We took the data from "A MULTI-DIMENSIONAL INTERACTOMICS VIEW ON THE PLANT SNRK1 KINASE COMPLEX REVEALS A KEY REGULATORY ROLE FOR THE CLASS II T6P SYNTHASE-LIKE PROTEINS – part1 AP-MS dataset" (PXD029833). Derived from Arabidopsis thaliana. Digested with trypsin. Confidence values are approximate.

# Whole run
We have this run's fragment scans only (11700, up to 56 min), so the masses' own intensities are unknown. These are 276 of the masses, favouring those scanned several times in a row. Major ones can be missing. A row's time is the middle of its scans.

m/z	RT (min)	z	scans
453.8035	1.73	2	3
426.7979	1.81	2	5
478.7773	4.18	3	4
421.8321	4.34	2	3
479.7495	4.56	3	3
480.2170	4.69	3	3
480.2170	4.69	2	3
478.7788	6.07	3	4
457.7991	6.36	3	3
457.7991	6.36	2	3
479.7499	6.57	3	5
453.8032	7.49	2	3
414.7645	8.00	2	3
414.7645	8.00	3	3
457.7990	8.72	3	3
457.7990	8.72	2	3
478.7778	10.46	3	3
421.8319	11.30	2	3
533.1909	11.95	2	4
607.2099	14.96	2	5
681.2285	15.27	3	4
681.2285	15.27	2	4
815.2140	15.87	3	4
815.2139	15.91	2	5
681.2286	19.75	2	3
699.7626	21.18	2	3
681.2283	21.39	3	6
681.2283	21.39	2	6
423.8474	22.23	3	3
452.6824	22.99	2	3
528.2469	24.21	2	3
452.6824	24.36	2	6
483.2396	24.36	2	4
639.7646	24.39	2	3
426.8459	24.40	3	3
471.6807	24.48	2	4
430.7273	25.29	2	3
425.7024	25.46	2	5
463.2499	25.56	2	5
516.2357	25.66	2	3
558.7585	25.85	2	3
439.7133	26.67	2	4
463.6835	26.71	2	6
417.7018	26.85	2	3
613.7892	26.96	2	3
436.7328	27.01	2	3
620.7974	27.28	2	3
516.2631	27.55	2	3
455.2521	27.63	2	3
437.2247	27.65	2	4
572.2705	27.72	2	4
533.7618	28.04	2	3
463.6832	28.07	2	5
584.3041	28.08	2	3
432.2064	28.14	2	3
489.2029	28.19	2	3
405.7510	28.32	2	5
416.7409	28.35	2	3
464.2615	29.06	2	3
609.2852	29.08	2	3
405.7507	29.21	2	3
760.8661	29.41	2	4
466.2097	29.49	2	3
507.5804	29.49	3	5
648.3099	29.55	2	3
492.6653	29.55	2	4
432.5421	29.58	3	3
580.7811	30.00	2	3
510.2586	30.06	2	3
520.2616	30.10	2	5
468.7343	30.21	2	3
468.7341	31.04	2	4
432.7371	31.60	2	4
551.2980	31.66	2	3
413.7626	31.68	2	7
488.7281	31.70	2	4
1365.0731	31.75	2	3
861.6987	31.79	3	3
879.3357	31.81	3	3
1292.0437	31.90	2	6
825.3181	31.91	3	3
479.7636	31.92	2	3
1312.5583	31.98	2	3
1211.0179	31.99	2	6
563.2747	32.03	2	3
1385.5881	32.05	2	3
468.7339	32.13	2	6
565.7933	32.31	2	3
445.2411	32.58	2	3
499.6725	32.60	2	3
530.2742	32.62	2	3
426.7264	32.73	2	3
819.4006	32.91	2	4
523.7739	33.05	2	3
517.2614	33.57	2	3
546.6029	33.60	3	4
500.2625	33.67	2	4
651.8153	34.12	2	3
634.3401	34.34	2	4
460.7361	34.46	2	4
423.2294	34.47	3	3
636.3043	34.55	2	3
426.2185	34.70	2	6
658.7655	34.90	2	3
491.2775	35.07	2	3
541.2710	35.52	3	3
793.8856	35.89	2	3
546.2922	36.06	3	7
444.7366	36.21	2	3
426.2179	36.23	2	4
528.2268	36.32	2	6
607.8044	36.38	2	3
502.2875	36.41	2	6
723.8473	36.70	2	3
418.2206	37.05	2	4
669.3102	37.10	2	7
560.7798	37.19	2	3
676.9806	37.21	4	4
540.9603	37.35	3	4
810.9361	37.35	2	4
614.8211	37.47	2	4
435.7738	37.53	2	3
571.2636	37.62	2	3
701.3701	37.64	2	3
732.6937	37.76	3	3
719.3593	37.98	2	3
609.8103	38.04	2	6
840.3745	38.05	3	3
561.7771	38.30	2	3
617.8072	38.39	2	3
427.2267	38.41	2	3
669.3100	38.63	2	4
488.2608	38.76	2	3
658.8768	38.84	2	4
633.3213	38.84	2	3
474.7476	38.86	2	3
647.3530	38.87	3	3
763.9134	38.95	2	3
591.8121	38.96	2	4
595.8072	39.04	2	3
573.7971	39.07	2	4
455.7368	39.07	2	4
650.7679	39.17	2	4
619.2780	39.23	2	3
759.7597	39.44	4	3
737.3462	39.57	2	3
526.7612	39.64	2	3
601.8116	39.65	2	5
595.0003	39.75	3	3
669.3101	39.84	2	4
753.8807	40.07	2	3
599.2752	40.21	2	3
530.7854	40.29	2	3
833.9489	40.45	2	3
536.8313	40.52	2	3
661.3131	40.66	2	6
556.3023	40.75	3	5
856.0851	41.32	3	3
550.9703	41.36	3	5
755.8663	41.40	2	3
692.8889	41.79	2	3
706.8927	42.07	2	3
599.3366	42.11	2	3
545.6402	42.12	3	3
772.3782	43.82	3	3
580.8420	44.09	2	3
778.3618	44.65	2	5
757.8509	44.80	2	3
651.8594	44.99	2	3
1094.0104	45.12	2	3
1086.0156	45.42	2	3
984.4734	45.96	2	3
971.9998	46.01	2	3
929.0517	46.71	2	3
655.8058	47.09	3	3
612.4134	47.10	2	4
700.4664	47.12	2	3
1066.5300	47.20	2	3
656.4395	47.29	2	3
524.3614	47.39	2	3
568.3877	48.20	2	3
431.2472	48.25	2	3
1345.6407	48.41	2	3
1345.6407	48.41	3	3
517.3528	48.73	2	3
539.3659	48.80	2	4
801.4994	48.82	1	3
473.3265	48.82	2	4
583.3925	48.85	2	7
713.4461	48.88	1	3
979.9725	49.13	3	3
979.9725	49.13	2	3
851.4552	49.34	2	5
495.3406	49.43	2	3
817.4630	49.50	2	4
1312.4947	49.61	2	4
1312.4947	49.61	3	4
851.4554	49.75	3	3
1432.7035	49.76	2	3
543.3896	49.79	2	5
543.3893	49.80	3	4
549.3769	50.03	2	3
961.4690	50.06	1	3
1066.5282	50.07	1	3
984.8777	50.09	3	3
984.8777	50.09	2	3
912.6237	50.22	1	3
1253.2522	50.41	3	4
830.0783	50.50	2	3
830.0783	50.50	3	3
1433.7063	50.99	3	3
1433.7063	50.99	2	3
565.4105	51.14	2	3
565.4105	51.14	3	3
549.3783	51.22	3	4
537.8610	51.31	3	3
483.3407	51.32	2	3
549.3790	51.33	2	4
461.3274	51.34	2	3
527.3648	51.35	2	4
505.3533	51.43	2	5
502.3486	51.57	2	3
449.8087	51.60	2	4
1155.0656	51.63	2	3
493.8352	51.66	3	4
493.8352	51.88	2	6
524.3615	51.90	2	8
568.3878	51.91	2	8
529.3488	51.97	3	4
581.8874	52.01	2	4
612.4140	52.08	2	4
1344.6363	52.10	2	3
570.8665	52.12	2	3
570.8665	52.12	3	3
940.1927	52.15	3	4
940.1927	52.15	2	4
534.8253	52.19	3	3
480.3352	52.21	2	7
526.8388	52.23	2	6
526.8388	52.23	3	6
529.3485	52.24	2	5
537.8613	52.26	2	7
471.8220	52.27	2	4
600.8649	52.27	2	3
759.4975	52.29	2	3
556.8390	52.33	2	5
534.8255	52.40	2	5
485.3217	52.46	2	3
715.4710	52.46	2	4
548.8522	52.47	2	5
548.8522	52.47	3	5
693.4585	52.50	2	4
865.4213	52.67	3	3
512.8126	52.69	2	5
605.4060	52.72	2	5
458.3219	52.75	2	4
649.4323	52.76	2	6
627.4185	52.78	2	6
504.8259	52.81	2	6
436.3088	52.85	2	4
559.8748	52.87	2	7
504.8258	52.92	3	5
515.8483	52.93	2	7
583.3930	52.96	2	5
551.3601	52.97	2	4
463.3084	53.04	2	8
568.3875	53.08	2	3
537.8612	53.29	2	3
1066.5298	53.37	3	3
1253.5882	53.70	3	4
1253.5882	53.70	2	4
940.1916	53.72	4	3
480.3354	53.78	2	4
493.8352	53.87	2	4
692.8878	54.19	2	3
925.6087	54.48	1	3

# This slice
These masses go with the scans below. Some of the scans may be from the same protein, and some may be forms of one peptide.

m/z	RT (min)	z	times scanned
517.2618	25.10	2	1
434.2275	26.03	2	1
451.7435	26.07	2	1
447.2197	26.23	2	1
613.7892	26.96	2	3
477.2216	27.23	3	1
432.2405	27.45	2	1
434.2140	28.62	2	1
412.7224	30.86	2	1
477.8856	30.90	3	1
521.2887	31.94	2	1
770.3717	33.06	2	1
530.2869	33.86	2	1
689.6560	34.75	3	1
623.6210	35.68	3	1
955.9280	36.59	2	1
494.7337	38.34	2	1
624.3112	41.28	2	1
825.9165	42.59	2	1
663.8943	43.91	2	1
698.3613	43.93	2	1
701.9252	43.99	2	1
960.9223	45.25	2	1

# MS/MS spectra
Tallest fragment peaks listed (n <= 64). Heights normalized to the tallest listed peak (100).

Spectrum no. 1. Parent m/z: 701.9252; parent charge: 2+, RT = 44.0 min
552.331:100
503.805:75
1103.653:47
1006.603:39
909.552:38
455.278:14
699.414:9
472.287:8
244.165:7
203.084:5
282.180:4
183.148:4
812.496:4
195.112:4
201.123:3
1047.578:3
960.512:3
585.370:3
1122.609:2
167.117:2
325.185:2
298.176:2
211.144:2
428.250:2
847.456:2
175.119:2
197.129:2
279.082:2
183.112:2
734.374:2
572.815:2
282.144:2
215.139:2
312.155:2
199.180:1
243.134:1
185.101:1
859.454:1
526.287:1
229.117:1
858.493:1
Assignment: LSVPPPLNLPSLR (confidence 99%)
From: Uncharacterized protein (AXX17_At3g44550, A0A178V8C7)
Annotated peaks:
PP-CO internal: 167.117
y1: 175.119
b2-H2O: 183.112
PL-CO internal: 183.148
PP internal: 195.112
VP internal: 197.129
b2: 201.123
PL internal: 211.144
b3-H2O: 282.180
LPS internal: 298.176
PLN internal: 325.185
y8(2+): 455.278
y4: 472.287
y9(2+): 503.805
y10(2+): 552.331
y5: 585.370
y6: 699.414
y7: 812.496
y8: 909.552
y9: 1006.603
y10: 1103.653

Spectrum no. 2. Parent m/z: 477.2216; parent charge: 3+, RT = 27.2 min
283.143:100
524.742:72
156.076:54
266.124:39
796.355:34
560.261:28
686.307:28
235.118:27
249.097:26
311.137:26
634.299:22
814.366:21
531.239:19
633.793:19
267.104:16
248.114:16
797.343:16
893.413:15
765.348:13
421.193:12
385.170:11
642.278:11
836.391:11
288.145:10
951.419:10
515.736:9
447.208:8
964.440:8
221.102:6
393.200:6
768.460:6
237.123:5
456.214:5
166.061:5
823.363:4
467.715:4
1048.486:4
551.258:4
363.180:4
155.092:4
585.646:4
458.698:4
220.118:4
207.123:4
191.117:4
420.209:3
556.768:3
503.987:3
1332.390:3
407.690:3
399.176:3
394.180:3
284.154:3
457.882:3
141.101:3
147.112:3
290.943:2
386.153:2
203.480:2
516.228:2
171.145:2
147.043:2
Assignment: unassigned

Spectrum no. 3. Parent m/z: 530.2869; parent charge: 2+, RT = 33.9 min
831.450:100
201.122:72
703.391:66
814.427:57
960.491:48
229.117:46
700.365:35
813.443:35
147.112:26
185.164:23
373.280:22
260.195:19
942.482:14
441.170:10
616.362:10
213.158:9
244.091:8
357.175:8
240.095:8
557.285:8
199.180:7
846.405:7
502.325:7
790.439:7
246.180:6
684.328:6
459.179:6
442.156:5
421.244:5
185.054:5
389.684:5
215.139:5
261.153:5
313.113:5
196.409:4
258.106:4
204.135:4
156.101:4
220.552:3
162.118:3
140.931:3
Assignment: VEQSNELLK (confidence 99%)
From: Pentatricopeptide repeat-containing protein At3g02490, mitochondrial (C24_LOCUS22266, A0A5S9Y4W8)
Annotated peaks:
y1: 147.112
a2: 201.122
b2: 229.117
EQ-H2O internal: 240.095
NE internal: 244.091
EQ internal: 258.106
y2: 260.195
b3: 357.175
y3: 373.280
EQSN internal: 459.179
y4: 502.325
y5: 616.362
y6: 703.391
y7-H2O: 813.443
y7-NH3: 814.427
y7: 831.450
y8-H2O: 942.482
y8: 960.491

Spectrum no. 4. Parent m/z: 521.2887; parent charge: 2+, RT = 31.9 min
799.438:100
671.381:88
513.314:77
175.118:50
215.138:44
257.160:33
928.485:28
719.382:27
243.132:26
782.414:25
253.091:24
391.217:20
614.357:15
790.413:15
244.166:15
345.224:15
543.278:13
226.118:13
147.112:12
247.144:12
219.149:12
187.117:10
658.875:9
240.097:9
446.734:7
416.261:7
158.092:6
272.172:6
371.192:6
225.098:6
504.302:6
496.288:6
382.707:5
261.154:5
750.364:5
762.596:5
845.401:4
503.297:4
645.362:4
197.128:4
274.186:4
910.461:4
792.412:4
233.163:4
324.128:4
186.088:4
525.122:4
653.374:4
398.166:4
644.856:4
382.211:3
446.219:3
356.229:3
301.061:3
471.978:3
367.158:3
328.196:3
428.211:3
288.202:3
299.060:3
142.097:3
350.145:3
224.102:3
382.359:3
Assignment: IEQGTPAGIR (confidence 99%)
From: SWI/SNF complex subunit SWI3A (SWI3A, Q8W475)
Annotated peaks:
y1-NH3: 158.092
y1: 175.118
QG internal: 186.088
a2: 215.138
PAG internal: 226.118
b2: 243.132
y5(2+): 257.160
y2: 288.202
y3-NH3: 328.196
y3: 345.224
b3: 371.192
y8-H2O(2+): 391.217
y4: 416.261
b4: 428.211
y5-NH3: 496.288
y5: 513.314
y6: 614.357
y7-H2O: 653.374
y7: 671.381
y8-NH3: 782.414
y8: 799.438
y9: 928.485

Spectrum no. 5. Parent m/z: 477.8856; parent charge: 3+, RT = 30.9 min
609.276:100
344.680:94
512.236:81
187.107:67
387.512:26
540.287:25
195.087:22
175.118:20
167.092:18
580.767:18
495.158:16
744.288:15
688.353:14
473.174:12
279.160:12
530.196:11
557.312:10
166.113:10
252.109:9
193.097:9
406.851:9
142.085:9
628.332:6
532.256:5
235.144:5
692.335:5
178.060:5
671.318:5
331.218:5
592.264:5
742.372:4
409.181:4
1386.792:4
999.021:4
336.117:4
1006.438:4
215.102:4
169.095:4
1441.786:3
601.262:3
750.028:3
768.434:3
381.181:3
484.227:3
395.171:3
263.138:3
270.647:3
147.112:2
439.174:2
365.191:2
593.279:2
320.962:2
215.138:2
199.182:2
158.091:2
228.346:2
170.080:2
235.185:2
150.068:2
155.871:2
Assignment: DVGHGYDMPERR (confidence 99%)
From: RRM domain-containing protein (C24_LOCUS25672, A0A5S9YFG5)
Annotated peaks:
y1-NH3: 158.091
y2(2+): 166.113
GH-CO internal: 167.092
y1: 175.118
a2: 187.107
GH internal: 195.087
b2: 215.102
GHG internal: 252.109
y4-NH3(2+): 270.647
y4(2+): 279.160
y2: 331.218
GYD internal: 336.117
y5(2+): 344.680
y9(3+): 387.512
b4: 409.181
HGYD internal: 473.174
y8(2+): 512.236
y4-NH3: 540.287
y4: 557.312
y9(2+): 580.767
y10(2+): 609.276
y5: 688.353
b7: 744.288
y8-NH3: 1006.438

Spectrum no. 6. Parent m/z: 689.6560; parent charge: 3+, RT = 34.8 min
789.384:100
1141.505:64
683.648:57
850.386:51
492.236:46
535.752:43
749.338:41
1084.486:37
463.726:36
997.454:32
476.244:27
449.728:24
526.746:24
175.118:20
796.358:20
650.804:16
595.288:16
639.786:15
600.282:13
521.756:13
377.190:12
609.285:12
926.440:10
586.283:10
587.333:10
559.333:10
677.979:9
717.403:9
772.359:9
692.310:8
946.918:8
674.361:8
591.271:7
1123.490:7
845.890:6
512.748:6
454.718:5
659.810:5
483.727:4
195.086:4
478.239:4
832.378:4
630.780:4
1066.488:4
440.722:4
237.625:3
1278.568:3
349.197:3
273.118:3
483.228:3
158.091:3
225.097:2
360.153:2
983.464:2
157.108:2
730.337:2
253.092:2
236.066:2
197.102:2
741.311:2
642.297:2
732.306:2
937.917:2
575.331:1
Assignment: RGYPISDHGSFTGTDVSDR (confidence 99%)
From: Flowering time control protein FCA (C24_LOCUS18204, A0A5S9XUY3)
Annotated peaks:
y1-H2O: 157.108
y1-NH3: 158.091
y1: 175.118
HG internal: 195.086
b2-NH3: 197.102
DH-CO internal: 225.097
b4(2+): 237.625
DH internal: 253.092
y2-NH3: 273.118
a3: 349.197
y3-NH3: 360.153
b3: 377.190
b8-H2O(2+): 454.718
b8(2+): 463.726
y4: 476.244
b9-H2O(2+): 483.228
b9-NH3(2+): 483.727
b9(2+): 492.236
b10-H2O(2+): 526.746
b10(2+): 535.752
a5: 559.333
b5: 587.333
y5: 591.271
b11-H2O(2+): 600.282
b11(2+): 609.285
y12-H2O(2+): 630.780
y12(2+): 639.786
b12-H2O(2+): 650.804
b12(2+): 659.810
b6: 674.361
prec-H2O(3+): 683.648
b14-NH3(2+): 730.337
y7-NH3: 732.306
y7: 749.338
b7-NH3: 772.359
b7: 789.384
b15(2+): 796.358
y8-H2O: 832.378
b16(2+): 845.890
y8: 850.386
b8: 926.440
b18-H2O(2+): 937.917
b18(2+): 946.918
b9: 983.464
y9: 997.454
y10: 1084.486
y11-H2O: 1123.490
y11: 1141.505
y12: 1278.568

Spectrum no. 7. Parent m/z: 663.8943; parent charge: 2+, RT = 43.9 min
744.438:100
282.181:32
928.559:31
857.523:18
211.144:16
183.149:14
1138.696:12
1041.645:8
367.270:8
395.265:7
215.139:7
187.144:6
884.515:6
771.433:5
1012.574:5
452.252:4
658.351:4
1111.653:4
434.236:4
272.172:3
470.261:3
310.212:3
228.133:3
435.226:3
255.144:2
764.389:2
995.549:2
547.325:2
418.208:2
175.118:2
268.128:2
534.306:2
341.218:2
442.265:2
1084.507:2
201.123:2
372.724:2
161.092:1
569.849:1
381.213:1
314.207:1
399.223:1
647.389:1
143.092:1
Assignment: STPLAIPLVYPR (confidence 99%)
From: Protein transport protein SEC24 B (SEC24B, Q9M291) (or a close relative)
Annotated peaks:
a2: 161.092
y1: 175.118
PL-CO internal: 183.149
PL internal: 211.144
y2-NH3: 255.144
b3-H2O: 268.128
y2: 272.172
PLA internal: 282.181
PLV internal: 310.212
y6(2+): 372.724
b4-H2O: 381.213
PLAI internal: 395.265
b4: 399.223
y3-NH3: 418.208
a5: 442.265
b5-H2O: 452.252
b5: 470.261
y4: 534.306
y10(2+): 569.849
y5: 647.389
y6: 744.438
y7: 857.523
y8: 928.559
y9: 1041.645
y10: 1138.696

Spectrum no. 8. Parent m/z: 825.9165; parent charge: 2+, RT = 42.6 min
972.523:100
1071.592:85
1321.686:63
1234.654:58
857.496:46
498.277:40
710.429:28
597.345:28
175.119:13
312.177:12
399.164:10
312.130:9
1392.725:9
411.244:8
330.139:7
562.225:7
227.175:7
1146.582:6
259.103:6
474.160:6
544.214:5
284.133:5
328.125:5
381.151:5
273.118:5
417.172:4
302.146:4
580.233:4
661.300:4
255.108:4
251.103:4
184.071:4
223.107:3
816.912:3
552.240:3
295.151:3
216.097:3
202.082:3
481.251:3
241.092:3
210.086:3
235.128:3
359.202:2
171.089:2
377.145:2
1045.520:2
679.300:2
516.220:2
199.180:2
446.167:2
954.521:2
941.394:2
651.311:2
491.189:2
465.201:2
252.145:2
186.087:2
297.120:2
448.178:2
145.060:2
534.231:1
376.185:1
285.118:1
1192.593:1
Assignment: GSGGASYVDFLVSVHR (confidence 99%)
From: Protein transport protein SEC24 B (SEC24B, Q9M291)
Annotated peaks:
b2: 145.060
y1: 175.119
b3-H2O: 184.071
GGA internal: 186.087
b3: 202.082
GAS internal: 216.097
SY-CO internal: 223.107
b4-H2O: 241.092
SY internal: 251.103
b4: 259.103
SGGA internal: 273.118
y2-NH3: 295.151
a5: 302.146
b5-H2O: 312.130
y2: 312.177
b5: 330.139
DFL internal: 376.185
b6-H2O: 399.164
y3: 411.244
b6: 417.172
y4-NH3: 481.251
y4: 498.277
a7: 552.240
b7-H2O: 562.225
b7: 580.233
y5: 597.345
a8: 651.311
b8: 679.300
y6: 710.429
prec-H2O(2+): 816.912
y7: 857.496
b10: 941.394
y8-H2O: 954.521
y8: 972.523
y9: 1071.592
y10: 1234.654
y11: 1321.686
y12: 1392.725

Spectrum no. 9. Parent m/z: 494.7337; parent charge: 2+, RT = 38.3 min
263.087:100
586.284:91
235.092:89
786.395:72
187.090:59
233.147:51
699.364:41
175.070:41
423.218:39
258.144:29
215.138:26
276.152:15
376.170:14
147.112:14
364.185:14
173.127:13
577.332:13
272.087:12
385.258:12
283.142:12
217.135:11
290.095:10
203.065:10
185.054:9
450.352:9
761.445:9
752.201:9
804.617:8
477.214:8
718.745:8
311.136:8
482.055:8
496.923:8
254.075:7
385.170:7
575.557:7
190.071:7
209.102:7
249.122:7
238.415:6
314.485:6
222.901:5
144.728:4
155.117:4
Assignment: DSSLYFEK (confidence 99%)
From: Uncharacterized protein (AXX17_At3g44550, A0A178V8C7)
Annotated peaks:
y1: 147.112
a2: 175.070
b2-H2O: 185.054
b2: 203.065
y2-H2O: 258.144
b3-H2O: 272.087
y2: 276.152
YF-CO internal: 283.142
b3: 290.095
YF internal: 311.136
SLY internal: 364.185
b4-H2O: 385.170
y3: 423.218
y4: 586.284
y5: 699.364
y6: 786.395

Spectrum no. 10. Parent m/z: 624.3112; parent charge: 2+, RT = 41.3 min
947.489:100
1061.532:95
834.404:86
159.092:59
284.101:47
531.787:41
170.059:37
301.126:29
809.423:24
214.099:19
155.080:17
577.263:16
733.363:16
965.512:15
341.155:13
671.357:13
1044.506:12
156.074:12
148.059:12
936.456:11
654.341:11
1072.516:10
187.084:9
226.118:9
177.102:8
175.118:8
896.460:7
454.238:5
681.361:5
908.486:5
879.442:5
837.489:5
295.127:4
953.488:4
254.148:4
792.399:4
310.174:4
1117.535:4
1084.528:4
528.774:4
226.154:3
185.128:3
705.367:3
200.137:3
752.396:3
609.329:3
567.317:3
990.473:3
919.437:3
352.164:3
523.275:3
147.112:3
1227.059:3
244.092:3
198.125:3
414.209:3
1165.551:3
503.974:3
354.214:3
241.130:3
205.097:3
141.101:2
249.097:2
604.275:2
Assignment: WNITRPQGFE (confidence 99%)
From: Protein transport protein SEC24 B (SEC24B, Q9M291) (or a close relative)
Annotated peaks:
y1: 148.059
imm(W): 159.092
GF-CO internal: 177.102
GF internal: 205.097
PQ internal: 226.118
b2-NH3: 284.101
y2: 295.127
b2: 301.126
b3: 414.209
y5: 577.263
b5: 671.357
y6: 733.363
y7: 834.404
b7-NH3: 879.442
b7: 896.460
b8-NH3: 936.456
y8: 947.489
b8: 953.488
y9-NH3: 1044.506
y9: 1061.532

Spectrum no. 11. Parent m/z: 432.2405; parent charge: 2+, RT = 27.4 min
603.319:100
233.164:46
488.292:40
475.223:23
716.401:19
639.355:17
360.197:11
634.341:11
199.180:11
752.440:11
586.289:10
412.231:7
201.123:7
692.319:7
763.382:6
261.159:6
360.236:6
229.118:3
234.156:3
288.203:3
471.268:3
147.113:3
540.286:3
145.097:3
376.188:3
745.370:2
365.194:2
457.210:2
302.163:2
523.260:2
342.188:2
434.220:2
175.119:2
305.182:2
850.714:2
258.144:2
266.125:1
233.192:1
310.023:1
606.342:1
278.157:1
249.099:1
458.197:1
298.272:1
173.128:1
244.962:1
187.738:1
Assignment: FIDQGRK (confidence 98%)
From: Protein transport protein SEC24 B (SEC24B, Q9M291) (or a close relative)
Annotated peaks:
y1: 147.113
ID-CO internal: 201.123
ID internal: 229.118
a2: 233.164
b2: 261.159
y5(2+): 302.163
QGR internal: 342.188
y3: 360.236
b3: 376.188
y4-NH3: 471.268
y4: 488.292
y5-NH3: 586.289
y5: 603.319
y6: 716.401

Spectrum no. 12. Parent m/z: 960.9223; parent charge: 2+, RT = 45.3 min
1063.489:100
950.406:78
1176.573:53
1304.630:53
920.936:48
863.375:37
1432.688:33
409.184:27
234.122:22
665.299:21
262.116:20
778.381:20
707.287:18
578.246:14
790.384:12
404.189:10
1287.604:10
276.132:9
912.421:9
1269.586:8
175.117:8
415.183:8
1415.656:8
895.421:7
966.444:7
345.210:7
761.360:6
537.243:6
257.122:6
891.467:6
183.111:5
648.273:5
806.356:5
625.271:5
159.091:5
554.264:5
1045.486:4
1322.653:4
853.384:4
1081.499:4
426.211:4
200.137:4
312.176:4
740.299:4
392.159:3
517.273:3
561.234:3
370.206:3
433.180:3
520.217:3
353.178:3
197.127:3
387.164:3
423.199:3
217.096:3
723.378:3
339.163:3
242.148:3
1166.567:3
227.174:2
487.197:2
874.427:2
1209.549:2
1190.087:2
Assignment: no peptide assigned

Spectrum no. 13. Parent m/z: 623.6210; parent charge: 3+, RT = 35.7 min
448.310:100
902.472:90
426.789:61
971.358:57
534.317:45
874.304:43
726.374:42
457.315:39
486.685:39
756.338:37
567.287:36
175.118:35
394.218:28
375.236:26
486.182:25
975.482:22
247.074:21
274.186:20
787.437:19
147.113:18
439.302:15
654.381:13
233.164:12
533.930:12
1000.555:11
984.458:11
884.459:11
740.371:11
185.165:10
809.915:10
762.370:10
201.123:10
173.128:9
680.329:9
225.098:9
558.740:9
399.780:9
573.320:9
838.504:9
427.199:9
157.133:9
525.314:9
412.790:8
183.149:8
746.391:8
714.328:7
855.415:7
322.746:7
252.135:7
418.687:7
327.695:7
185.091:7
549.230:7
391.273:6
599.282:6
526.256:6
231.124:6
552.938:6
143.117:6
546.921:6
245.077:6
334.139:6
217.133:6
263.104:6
Assignment: unassigned

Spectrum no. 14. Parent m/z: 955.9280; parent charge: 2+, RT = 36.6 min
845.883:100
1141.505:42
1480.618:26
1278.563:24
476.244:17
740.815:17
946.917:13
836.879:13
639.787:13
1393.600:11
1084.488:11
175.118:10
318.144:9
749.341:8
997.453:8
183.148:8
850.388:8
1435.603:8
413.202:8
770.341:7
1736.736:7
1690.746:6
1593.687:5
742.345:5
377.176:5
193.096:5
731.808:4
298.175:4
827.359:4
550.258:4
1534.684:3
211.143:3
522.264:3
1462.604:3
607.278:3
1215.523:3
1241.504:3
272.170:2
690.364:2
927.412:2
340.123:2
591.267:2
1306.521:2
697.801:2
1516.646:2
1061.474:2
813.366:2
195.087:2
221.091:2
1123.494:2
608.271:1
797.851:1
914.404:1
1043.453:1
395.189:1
Compared with scan 6, this peptide measures about 156.10 Da lighter. Recurring here: that scan's y5, y7, y8, y9, y10, y11, y12 and y12(2+). Moved by the same mass: that scan's b3 to 221.091 (b2 here), b8 to 770.341 (b7 here), b9 to 827.359 (b8 here).
Assignment: GYPISDHGSFTGTDVSDR (confidence 99%)
From: Flowering time control protein FCA (C24_LOCUS18204, A0A5S9XUY3)
Annotated peaks:
y1: 175.118
PI-CO internal: 183.148
a2: 193.096
HG internal: 195.087
PI internal: 211.143
b2: 221.091
PIS internal: 298.175
b3: 318.144
SDH internal: 340.123
y3: 377.176
PISD internal: 413.202
y4: 476.244
PISDH internal: 550.258
y5: 591.267
PISDHG internal: 607.278
y12(2+): 639.787
y14-H2O(2+): 731.808
y14(2+): 740.815
a7: 742.345
y7: 749.341
b7: 770.341
b8: 827.359
y16-H2O(2+): 836.879
y16(2+): 845.883
y8: 850.388
b9: 914.404
y17(2+): 927.412
prec-H2O(2+): 946.917
y9: 997.453
b10-H2O: 1043.453
b10: 1061.474
y10: 1084.488
y11-H2O: 1123.494
y11: 1141.505
y12: 1278.563
y13: 1393.600
b14: 1435.603
y14-H2O: 1462.604
y14: 1480.618
b15-H2O: 1516.646
b15: 1534.684
y15: 1593.687
y16: 1690.746
b17: 1736.736

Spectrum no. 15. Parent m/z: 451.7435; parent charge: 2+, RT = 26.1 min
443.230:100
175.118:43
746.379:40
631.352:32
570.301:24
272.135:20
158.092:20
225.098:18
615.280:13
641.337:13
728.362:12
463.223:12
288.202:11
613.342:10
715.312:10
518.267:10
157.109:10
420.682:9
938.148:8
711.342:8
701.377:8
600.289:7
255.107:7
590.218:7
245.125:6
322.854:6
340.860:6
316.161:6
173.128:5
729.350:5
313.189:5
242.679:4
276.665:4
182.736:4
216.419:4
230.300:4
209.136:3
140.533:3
Assignment: RDLGQASR (confidence 99%)
From: Uncharacterized protein (AN1_LOCUS17275, A0A654FLZ1)
Annotated peaks:
y1-H2O: 157.109
y1-NH3: 158.092
y1: 175.118
y2-NH3: 245.125
b2-NH3: 255.107
b2: 272.135
y3-NH3: 316.161
prec-NH3(2+): 443.230
y5: 518.267
b5: 570.301
y6-H2O: 613.342
y6: 631.352
b6: 641.337
b7-NH3: 711.342
b7: 728.362
y7-NH3: 729.350
y7: 746.379

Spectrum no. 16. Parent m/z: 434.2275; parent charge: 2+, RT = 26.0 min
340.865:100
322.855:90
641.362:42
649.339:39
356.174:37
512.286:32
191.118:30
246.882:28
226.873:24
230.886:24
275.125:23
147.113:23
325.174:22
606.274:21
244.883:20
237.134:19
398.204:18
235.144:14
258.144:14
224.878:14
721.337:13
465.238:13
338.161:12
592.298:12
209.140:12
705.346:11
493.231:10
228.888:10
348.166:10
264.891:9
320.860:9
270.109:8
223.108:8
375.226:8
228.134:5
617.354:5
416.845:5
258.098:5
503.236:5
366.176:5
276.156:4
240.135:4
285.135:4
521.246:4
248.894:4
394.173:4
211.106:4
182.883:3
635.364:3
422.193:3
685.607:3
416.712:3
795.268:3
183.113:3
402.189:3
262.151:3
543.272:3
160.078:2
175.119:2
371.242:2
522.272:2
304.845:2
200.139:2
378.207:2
Assignment: AFHHVEK (confidence 98%)
From: Uncharacterized protein (AXX17_At3g44550, A0A178V8C7)
Annotated peaks:
y1: 147.113
a2: 191.118
y2-H2O: 258.144
y2: 276.156
y5(2+): 325.174
b3-H2O: 338.161
HVE-H2O internal: 348.166
b3: 356.174
HVE internal: 366.176
y3: 375.226
FHH internal: 422.193
a4: 465.238
b4: 493.231
HHVE internal: 503.236
y4: 512.286
b5: 592.298
y5: 649.339
b6: 721.337

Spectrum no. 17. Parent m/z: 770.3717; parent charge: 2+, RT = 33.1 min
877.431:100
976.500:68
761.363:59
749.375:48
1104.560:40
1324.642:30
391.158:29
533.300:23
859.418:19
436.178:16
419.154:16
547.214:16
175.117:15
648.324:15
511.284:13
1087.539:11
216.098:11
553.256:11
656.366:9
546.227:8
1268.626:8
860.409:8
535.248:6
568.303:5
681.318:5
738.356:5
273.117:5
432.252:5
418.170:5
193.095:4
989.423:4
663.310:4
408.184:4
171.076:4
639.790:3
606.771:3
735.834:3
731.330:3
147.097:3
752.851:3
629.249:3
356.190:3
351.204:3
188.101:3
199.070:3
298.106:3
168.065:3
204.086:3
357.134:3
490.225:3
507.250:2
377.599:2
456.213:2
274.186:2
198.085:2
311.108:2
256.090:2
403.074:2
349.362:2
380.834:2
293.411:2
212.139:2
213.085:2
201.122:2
Assignment: QSGYQVQTDTSAVR (confidence 99%)
From: Uncharacterized protein (AXX17_At3g44550, A0A178V8C7)
Annotated peaks:
y1: 175.117
a2: 188.101
b2-H2O: 198.085
b2-NH3: 199.070
b2: 216.098
b3-NH3: 256.090
b3: 273.117
y2: 274.186
QVQ internal: 356.190
a4: 408.184
b4-H2O: 418.170
b4-NH3: 419.154
y4: 432.252
b4: 436.178
y5: 533.300
b5-H2O: 546.227
b5-NH3: 547.214
y6: 648.324
b6: 663.310
y7: 749.375
prec-H2O(2+): 761.363
y8-H2O: 859.418
y8-NH3: 860.409
y8: 877.431
y9: 976.500
b9-H2O: 989.423
y10-NH3: 1087.539
y10: 1104.560
y12: 1324.642

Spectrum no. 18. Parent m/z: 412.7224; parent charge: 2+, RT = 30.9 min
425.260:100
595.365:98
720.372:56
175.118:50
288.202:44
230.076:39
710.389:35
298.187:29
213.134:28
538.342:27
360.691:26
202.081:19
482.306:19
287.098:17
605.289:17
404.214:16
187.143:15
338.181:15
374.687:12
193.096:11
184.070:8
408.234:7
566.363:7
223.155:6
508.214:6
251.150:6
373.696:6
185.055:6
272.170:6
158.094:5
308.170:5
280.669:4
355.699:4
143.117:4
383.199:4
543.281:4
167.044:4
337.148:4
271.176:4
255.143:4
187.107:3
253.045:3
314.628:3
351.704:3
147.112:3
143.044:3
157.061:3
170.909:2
Assignment: NDGLHIR (confidence 99%)
From: Uncharacterized protein AT4g08720 (At4g08720, Q9LDY3)
Annotated peaks:
y1-NH3: 158.094
y1: 175.118
a2: 202.081
LH-CO internal: 223.155
b2: 230.076
LH internal: 251.150
y2-NH3: 271.176
b3: 287.098
y2: 288.202
y5(2+): 298.187
GLH internal: 308.170
y6(2+): 355.699
y3-NH3: 408.234
y3: 425.260
y4: 538.342
y5: 595.365
y6: 710.389

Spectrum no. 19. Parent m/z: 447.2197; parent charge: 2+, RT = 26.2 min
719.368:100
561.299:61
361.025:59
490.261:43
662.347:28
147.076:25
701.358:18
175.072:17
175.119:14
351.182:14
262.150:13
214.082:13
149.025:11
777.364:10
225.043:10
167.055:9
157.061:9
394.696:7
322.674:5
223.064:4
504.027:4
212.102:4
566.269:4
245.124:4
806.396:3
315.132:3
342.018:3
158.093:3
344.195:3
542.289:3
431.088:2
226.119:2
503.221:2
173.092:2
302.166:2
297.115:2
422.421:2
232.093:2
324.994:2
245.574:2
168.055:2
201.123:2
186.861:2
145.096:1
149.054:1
Assignment: SSGTAEVSR (confidence 99%)
From: Uncharacterized protein (AXX17_At3g44550, A0A178V8C7)
Annotated peaks:
TA-CO internal: 145.096
a2: 147.076
b2-H2O: 157.061
y1-NH3: 158.093
TA internal: 173.092
b2: 175.072
y1: 175.119
b3-H2O: 214.082
b3: 232.093
y2-NH3: 245.124
y2: 262.150
b4-H2O: 315.132
y6-H2O(2+): 322.674
y3-NH3: 344.195
y7-H2O(2+): 351.182
y8-H2O(2+): 394.696
y4: 490.261
y5: 561.299
y6: 662.347
y7-H2O: 701.358
y7: 719.368
y8: 806.396

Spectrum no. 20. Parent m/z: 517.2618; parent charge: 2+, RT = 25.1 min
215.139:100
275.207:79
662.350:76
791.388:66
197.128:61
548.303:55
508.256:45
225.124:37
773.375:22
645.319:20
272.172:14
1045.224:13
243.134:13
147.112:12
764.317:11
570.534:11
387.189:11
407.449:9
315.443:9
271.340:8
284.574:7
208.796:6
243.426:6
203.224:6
Assignment: ELENGTDKK (confidence 99%)
From: Protein DELETION OF SUV3 SUPPRESSOR 1(I) (DSS1(I), Q9XIR8)
Annotated peaks:
y1: 147.112
a2: 215.139
b2-H2O: 225.124
b2: 243.134
y2: 275.207
y7-H2O(2+): 387.189
prec-H2O(2+): 508.256
y5: 548.303
y6-NH3: 645.319
y6: 662.350
y7-H2O: 773.375
y7: 791.388

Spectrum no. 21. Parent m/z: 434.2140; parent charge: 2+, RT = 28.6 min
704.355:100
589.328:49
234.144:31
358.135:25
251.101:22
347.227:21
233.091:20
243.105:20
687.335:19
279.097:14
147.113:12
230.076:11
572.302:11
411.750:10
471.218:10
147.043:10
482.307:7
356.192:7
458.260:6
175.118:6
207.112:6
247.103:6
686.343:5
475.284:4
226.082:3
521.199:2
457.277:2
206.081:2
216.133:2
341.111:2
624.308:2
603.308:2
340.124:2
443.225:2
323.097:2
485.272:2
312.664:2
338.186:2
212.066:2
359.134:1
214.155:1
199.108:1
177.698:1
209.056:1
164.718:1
Assignment: YDNQLSK (confidence 99%)
From: Protein transport protein SEC24 B (SEC24B, Q9M291) (or a close relative)
Annotated peaks:
y1: 147.113
y2-H2O: 216.133
DN internal: 230.076
y2: 234.144
a2: 251.101
b2: 279.097
y3: 347.227
NQL internal: 356.192
DNQ internal: 358.135
NQLS internal: 443.225
y4-H2O: 457.277
y4-NH3: 458.260
DNQL internal: 471.218
y4: 475.284
b4: 521.199
y5-NH3: 572.302
y5: 589.328
y6-H2O: 686.343
y6: 704.355

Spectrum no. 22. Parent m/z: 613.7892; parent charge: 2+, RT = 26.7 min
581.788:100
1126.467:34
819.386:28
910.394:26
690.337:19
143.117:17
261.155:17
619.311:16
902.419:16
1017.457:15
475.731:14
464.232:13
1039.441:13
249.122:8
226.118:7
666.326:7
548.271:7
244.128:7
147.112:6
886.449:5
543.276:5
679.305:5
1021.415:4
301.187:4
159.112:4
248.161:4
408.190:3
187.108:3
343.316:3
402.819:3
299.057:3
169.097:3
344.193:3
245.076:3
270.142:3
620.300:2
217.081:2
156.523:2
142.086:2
Assignment: FEK[Methyl]EAAEM[Oxidation]NK (confidence 60%) / FEKE[Methyl]AAEM[Oxidation]NK (confidence 25%)
The site of the modification is ambiguous.
From: Elongation factor 1-alpha 1 (A1, P0DH99)
Annotated peaks (best match):
y1: 147.112
y2-NH3: 244.128
a2: 249.122
y2: 261.155
y3-CH4SO: 344.193
y3: 408.190
y8(2+): 475.731
b4: 548.271
prec-CH4SO(2+): 581.788
b5: 619.311
y6: 679.305
b6: 690.337
b7: 819.386
b8-CH4SO: 902.419

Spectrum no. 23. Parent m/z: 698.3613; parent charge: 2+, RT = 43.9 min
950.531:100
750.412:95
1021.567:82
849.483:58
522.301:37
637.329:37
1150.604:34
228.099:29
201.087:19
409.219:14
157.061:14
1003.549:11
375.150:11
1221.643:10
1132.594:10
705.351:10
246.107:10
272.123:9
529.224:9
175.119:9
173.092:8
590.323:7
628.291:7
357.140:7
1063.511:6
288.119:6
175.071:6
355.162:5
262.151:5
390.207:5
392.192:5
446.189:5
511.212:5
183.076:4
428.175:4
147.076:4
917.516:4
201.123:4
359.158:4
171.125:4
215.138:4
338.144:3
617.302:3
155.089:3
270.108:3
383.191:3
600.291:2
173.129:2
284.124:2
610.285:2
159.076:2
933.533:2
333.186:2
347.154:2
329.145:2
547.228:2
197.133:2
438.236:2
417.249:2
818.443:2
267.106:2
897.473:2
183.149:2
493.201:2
Assignment: SSAEATVIDIFSR (confidence 99%)
From: Pentatricopeptide repeat-containing protein At3g02490, mitochondrial (C24_LOCUS22266, A0A5S9Y4W8)
Annotated peaks:
a2: 147.076
b2-H2O: 157.061
SA internal: 159.076
AT internal: 173.092
TV-CO internal: 173.129
b2: 175.071
y1: 175.119
AE-H2O internal: 183.076
AE internal: 201.087
TV internal: 201.123
b3-H2O: 228.099
b3: 246.107
y2: 262.151
SAE-H2O internal: 270.108
AEA internal: 272.123
SAE internal: 288.119
a4: 347.154
b4-H2O: 357.140
SAEA internal: 359.158
b4: 375.150
y3-NH3: 392.192
y3: 409.219
b5-H2O: 428.175
b5: 446.189
y4: 522.301
b6-H2O: 529.224
b6: 547.228
b7-H2O: 628.291
y5: 637.329
y6: 750.412
y7: 849.483
y8: 950.531
y9-H2O: 1003.549
y9: 1021.567
y10-H2O: 1132.594
y10: 1150.604
y11: 1221.643

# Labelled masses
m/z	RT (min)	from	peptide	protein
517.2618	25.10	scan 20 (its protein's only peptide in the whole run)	ELENGTDKK	DSS1(I) (rests on one peptide)
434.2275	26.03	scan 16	AFHHVEK	Uncharacterized protein (A0A178V8C7)
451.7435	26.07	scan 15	RDLGQASR	Uncharacterized protein (A0A654FLZ1)
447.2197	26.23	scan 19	SSGTAEVSR	Uncharacterized protein (A0A178V8C7)
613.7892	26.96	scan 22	FEK[Methyl]EAAEM[Oxidation]NK (site uncertain)	A1
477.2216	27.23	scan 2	unassigned	-
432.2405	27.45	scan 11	FIDQGRK	SEC24B (or a close relative)
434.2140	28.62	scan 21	YDNQLSK	SEC24B (or a close relative)
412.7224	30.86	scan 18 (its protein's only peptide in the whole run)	NDGLHIR	Uncharacterized protein AT4g08720 (Q9LDY3) (rests on one peptide)
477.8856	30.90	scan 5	DVGHGYDMPERR	RRM domain-containing protein (A0A5S9YFG5)
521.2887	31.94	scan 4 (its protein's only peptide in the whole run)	IEQGTPAGIR	SWI3A (rests on one peptide)
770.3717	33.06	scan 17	QSGYQVQTDTSAVR	Uncharacterized protein (A0A178V8C7)
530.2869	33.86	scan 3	VEQSNELLK	Pentatricopeptide repeat-containing protein At3g02490, mitochondrial (A0A5S9Y4W8)
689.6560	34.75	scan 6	RGYPISDHGSFTGTDVSDR	Flowering time control protein FCA (A0A5S9XUY3)
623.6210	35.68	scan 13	unassigned	-
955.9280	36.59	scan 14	GYPISDHGSFTGTDVSDR	Flowering time control protein FCA (A0A5S9XUY3)
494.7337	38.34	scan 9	DSSLYFEK	Uncharacterized protein (A0A178V8C7)
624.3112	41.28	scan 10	WNITRPQGFE	SEC24B (or a close relative)
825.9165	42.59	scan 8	GSGGASYVDFLVSVHR	SEC24B
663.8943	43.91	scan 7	STPLAIPLVYPR	SEC24B (or a close relative)
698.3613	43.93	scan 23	SSAEATVIDIFSR	Pentatricopeptide repeat-containing protein At3g02490, mitochondrial (A0A5S9Y4W8)
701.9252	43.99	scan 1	LSVPPPLNLPSLR	Uncharacterized protein (A0A178V8C7)
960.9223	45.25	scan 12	unassigned	-

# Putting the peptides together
- Scans 1, 9, 16, 17 and 19: 5 peptides of Uncharacterized protein (AXX17_At3g44550, A0A178V8C7). These scans cover residues 78-90, 167-173, 1352-1365, 1371-1379 and 1742-1749 of its 2221 residues.
- Scans 3 and 23: 2 peptides of Pentatricopeptide repeat-containing protein At3g02490, mitochondrial (C24_LOCUS22266, A0A5S9Y4W8). These scans cover residues 84-96 and 412-420 of its 667 residues.
- Scans 6 and 14: 2 peptides of Flowering time control protein FCA (C24_LOCUS18204, A0A5S9XUY3). These scans cover residues 224-242 of its 873 residues.
- Scans 7, 8, 10, 11 and 21: 5 peptides of Protein transport protein SEC24 B (SEC24B, Q9M291). These scans cover residues 446-452, 743-752, 939-950, 1026-1032 and 1074-1089 of its 1096 residues. 4 of the peptides could also come from a close relative.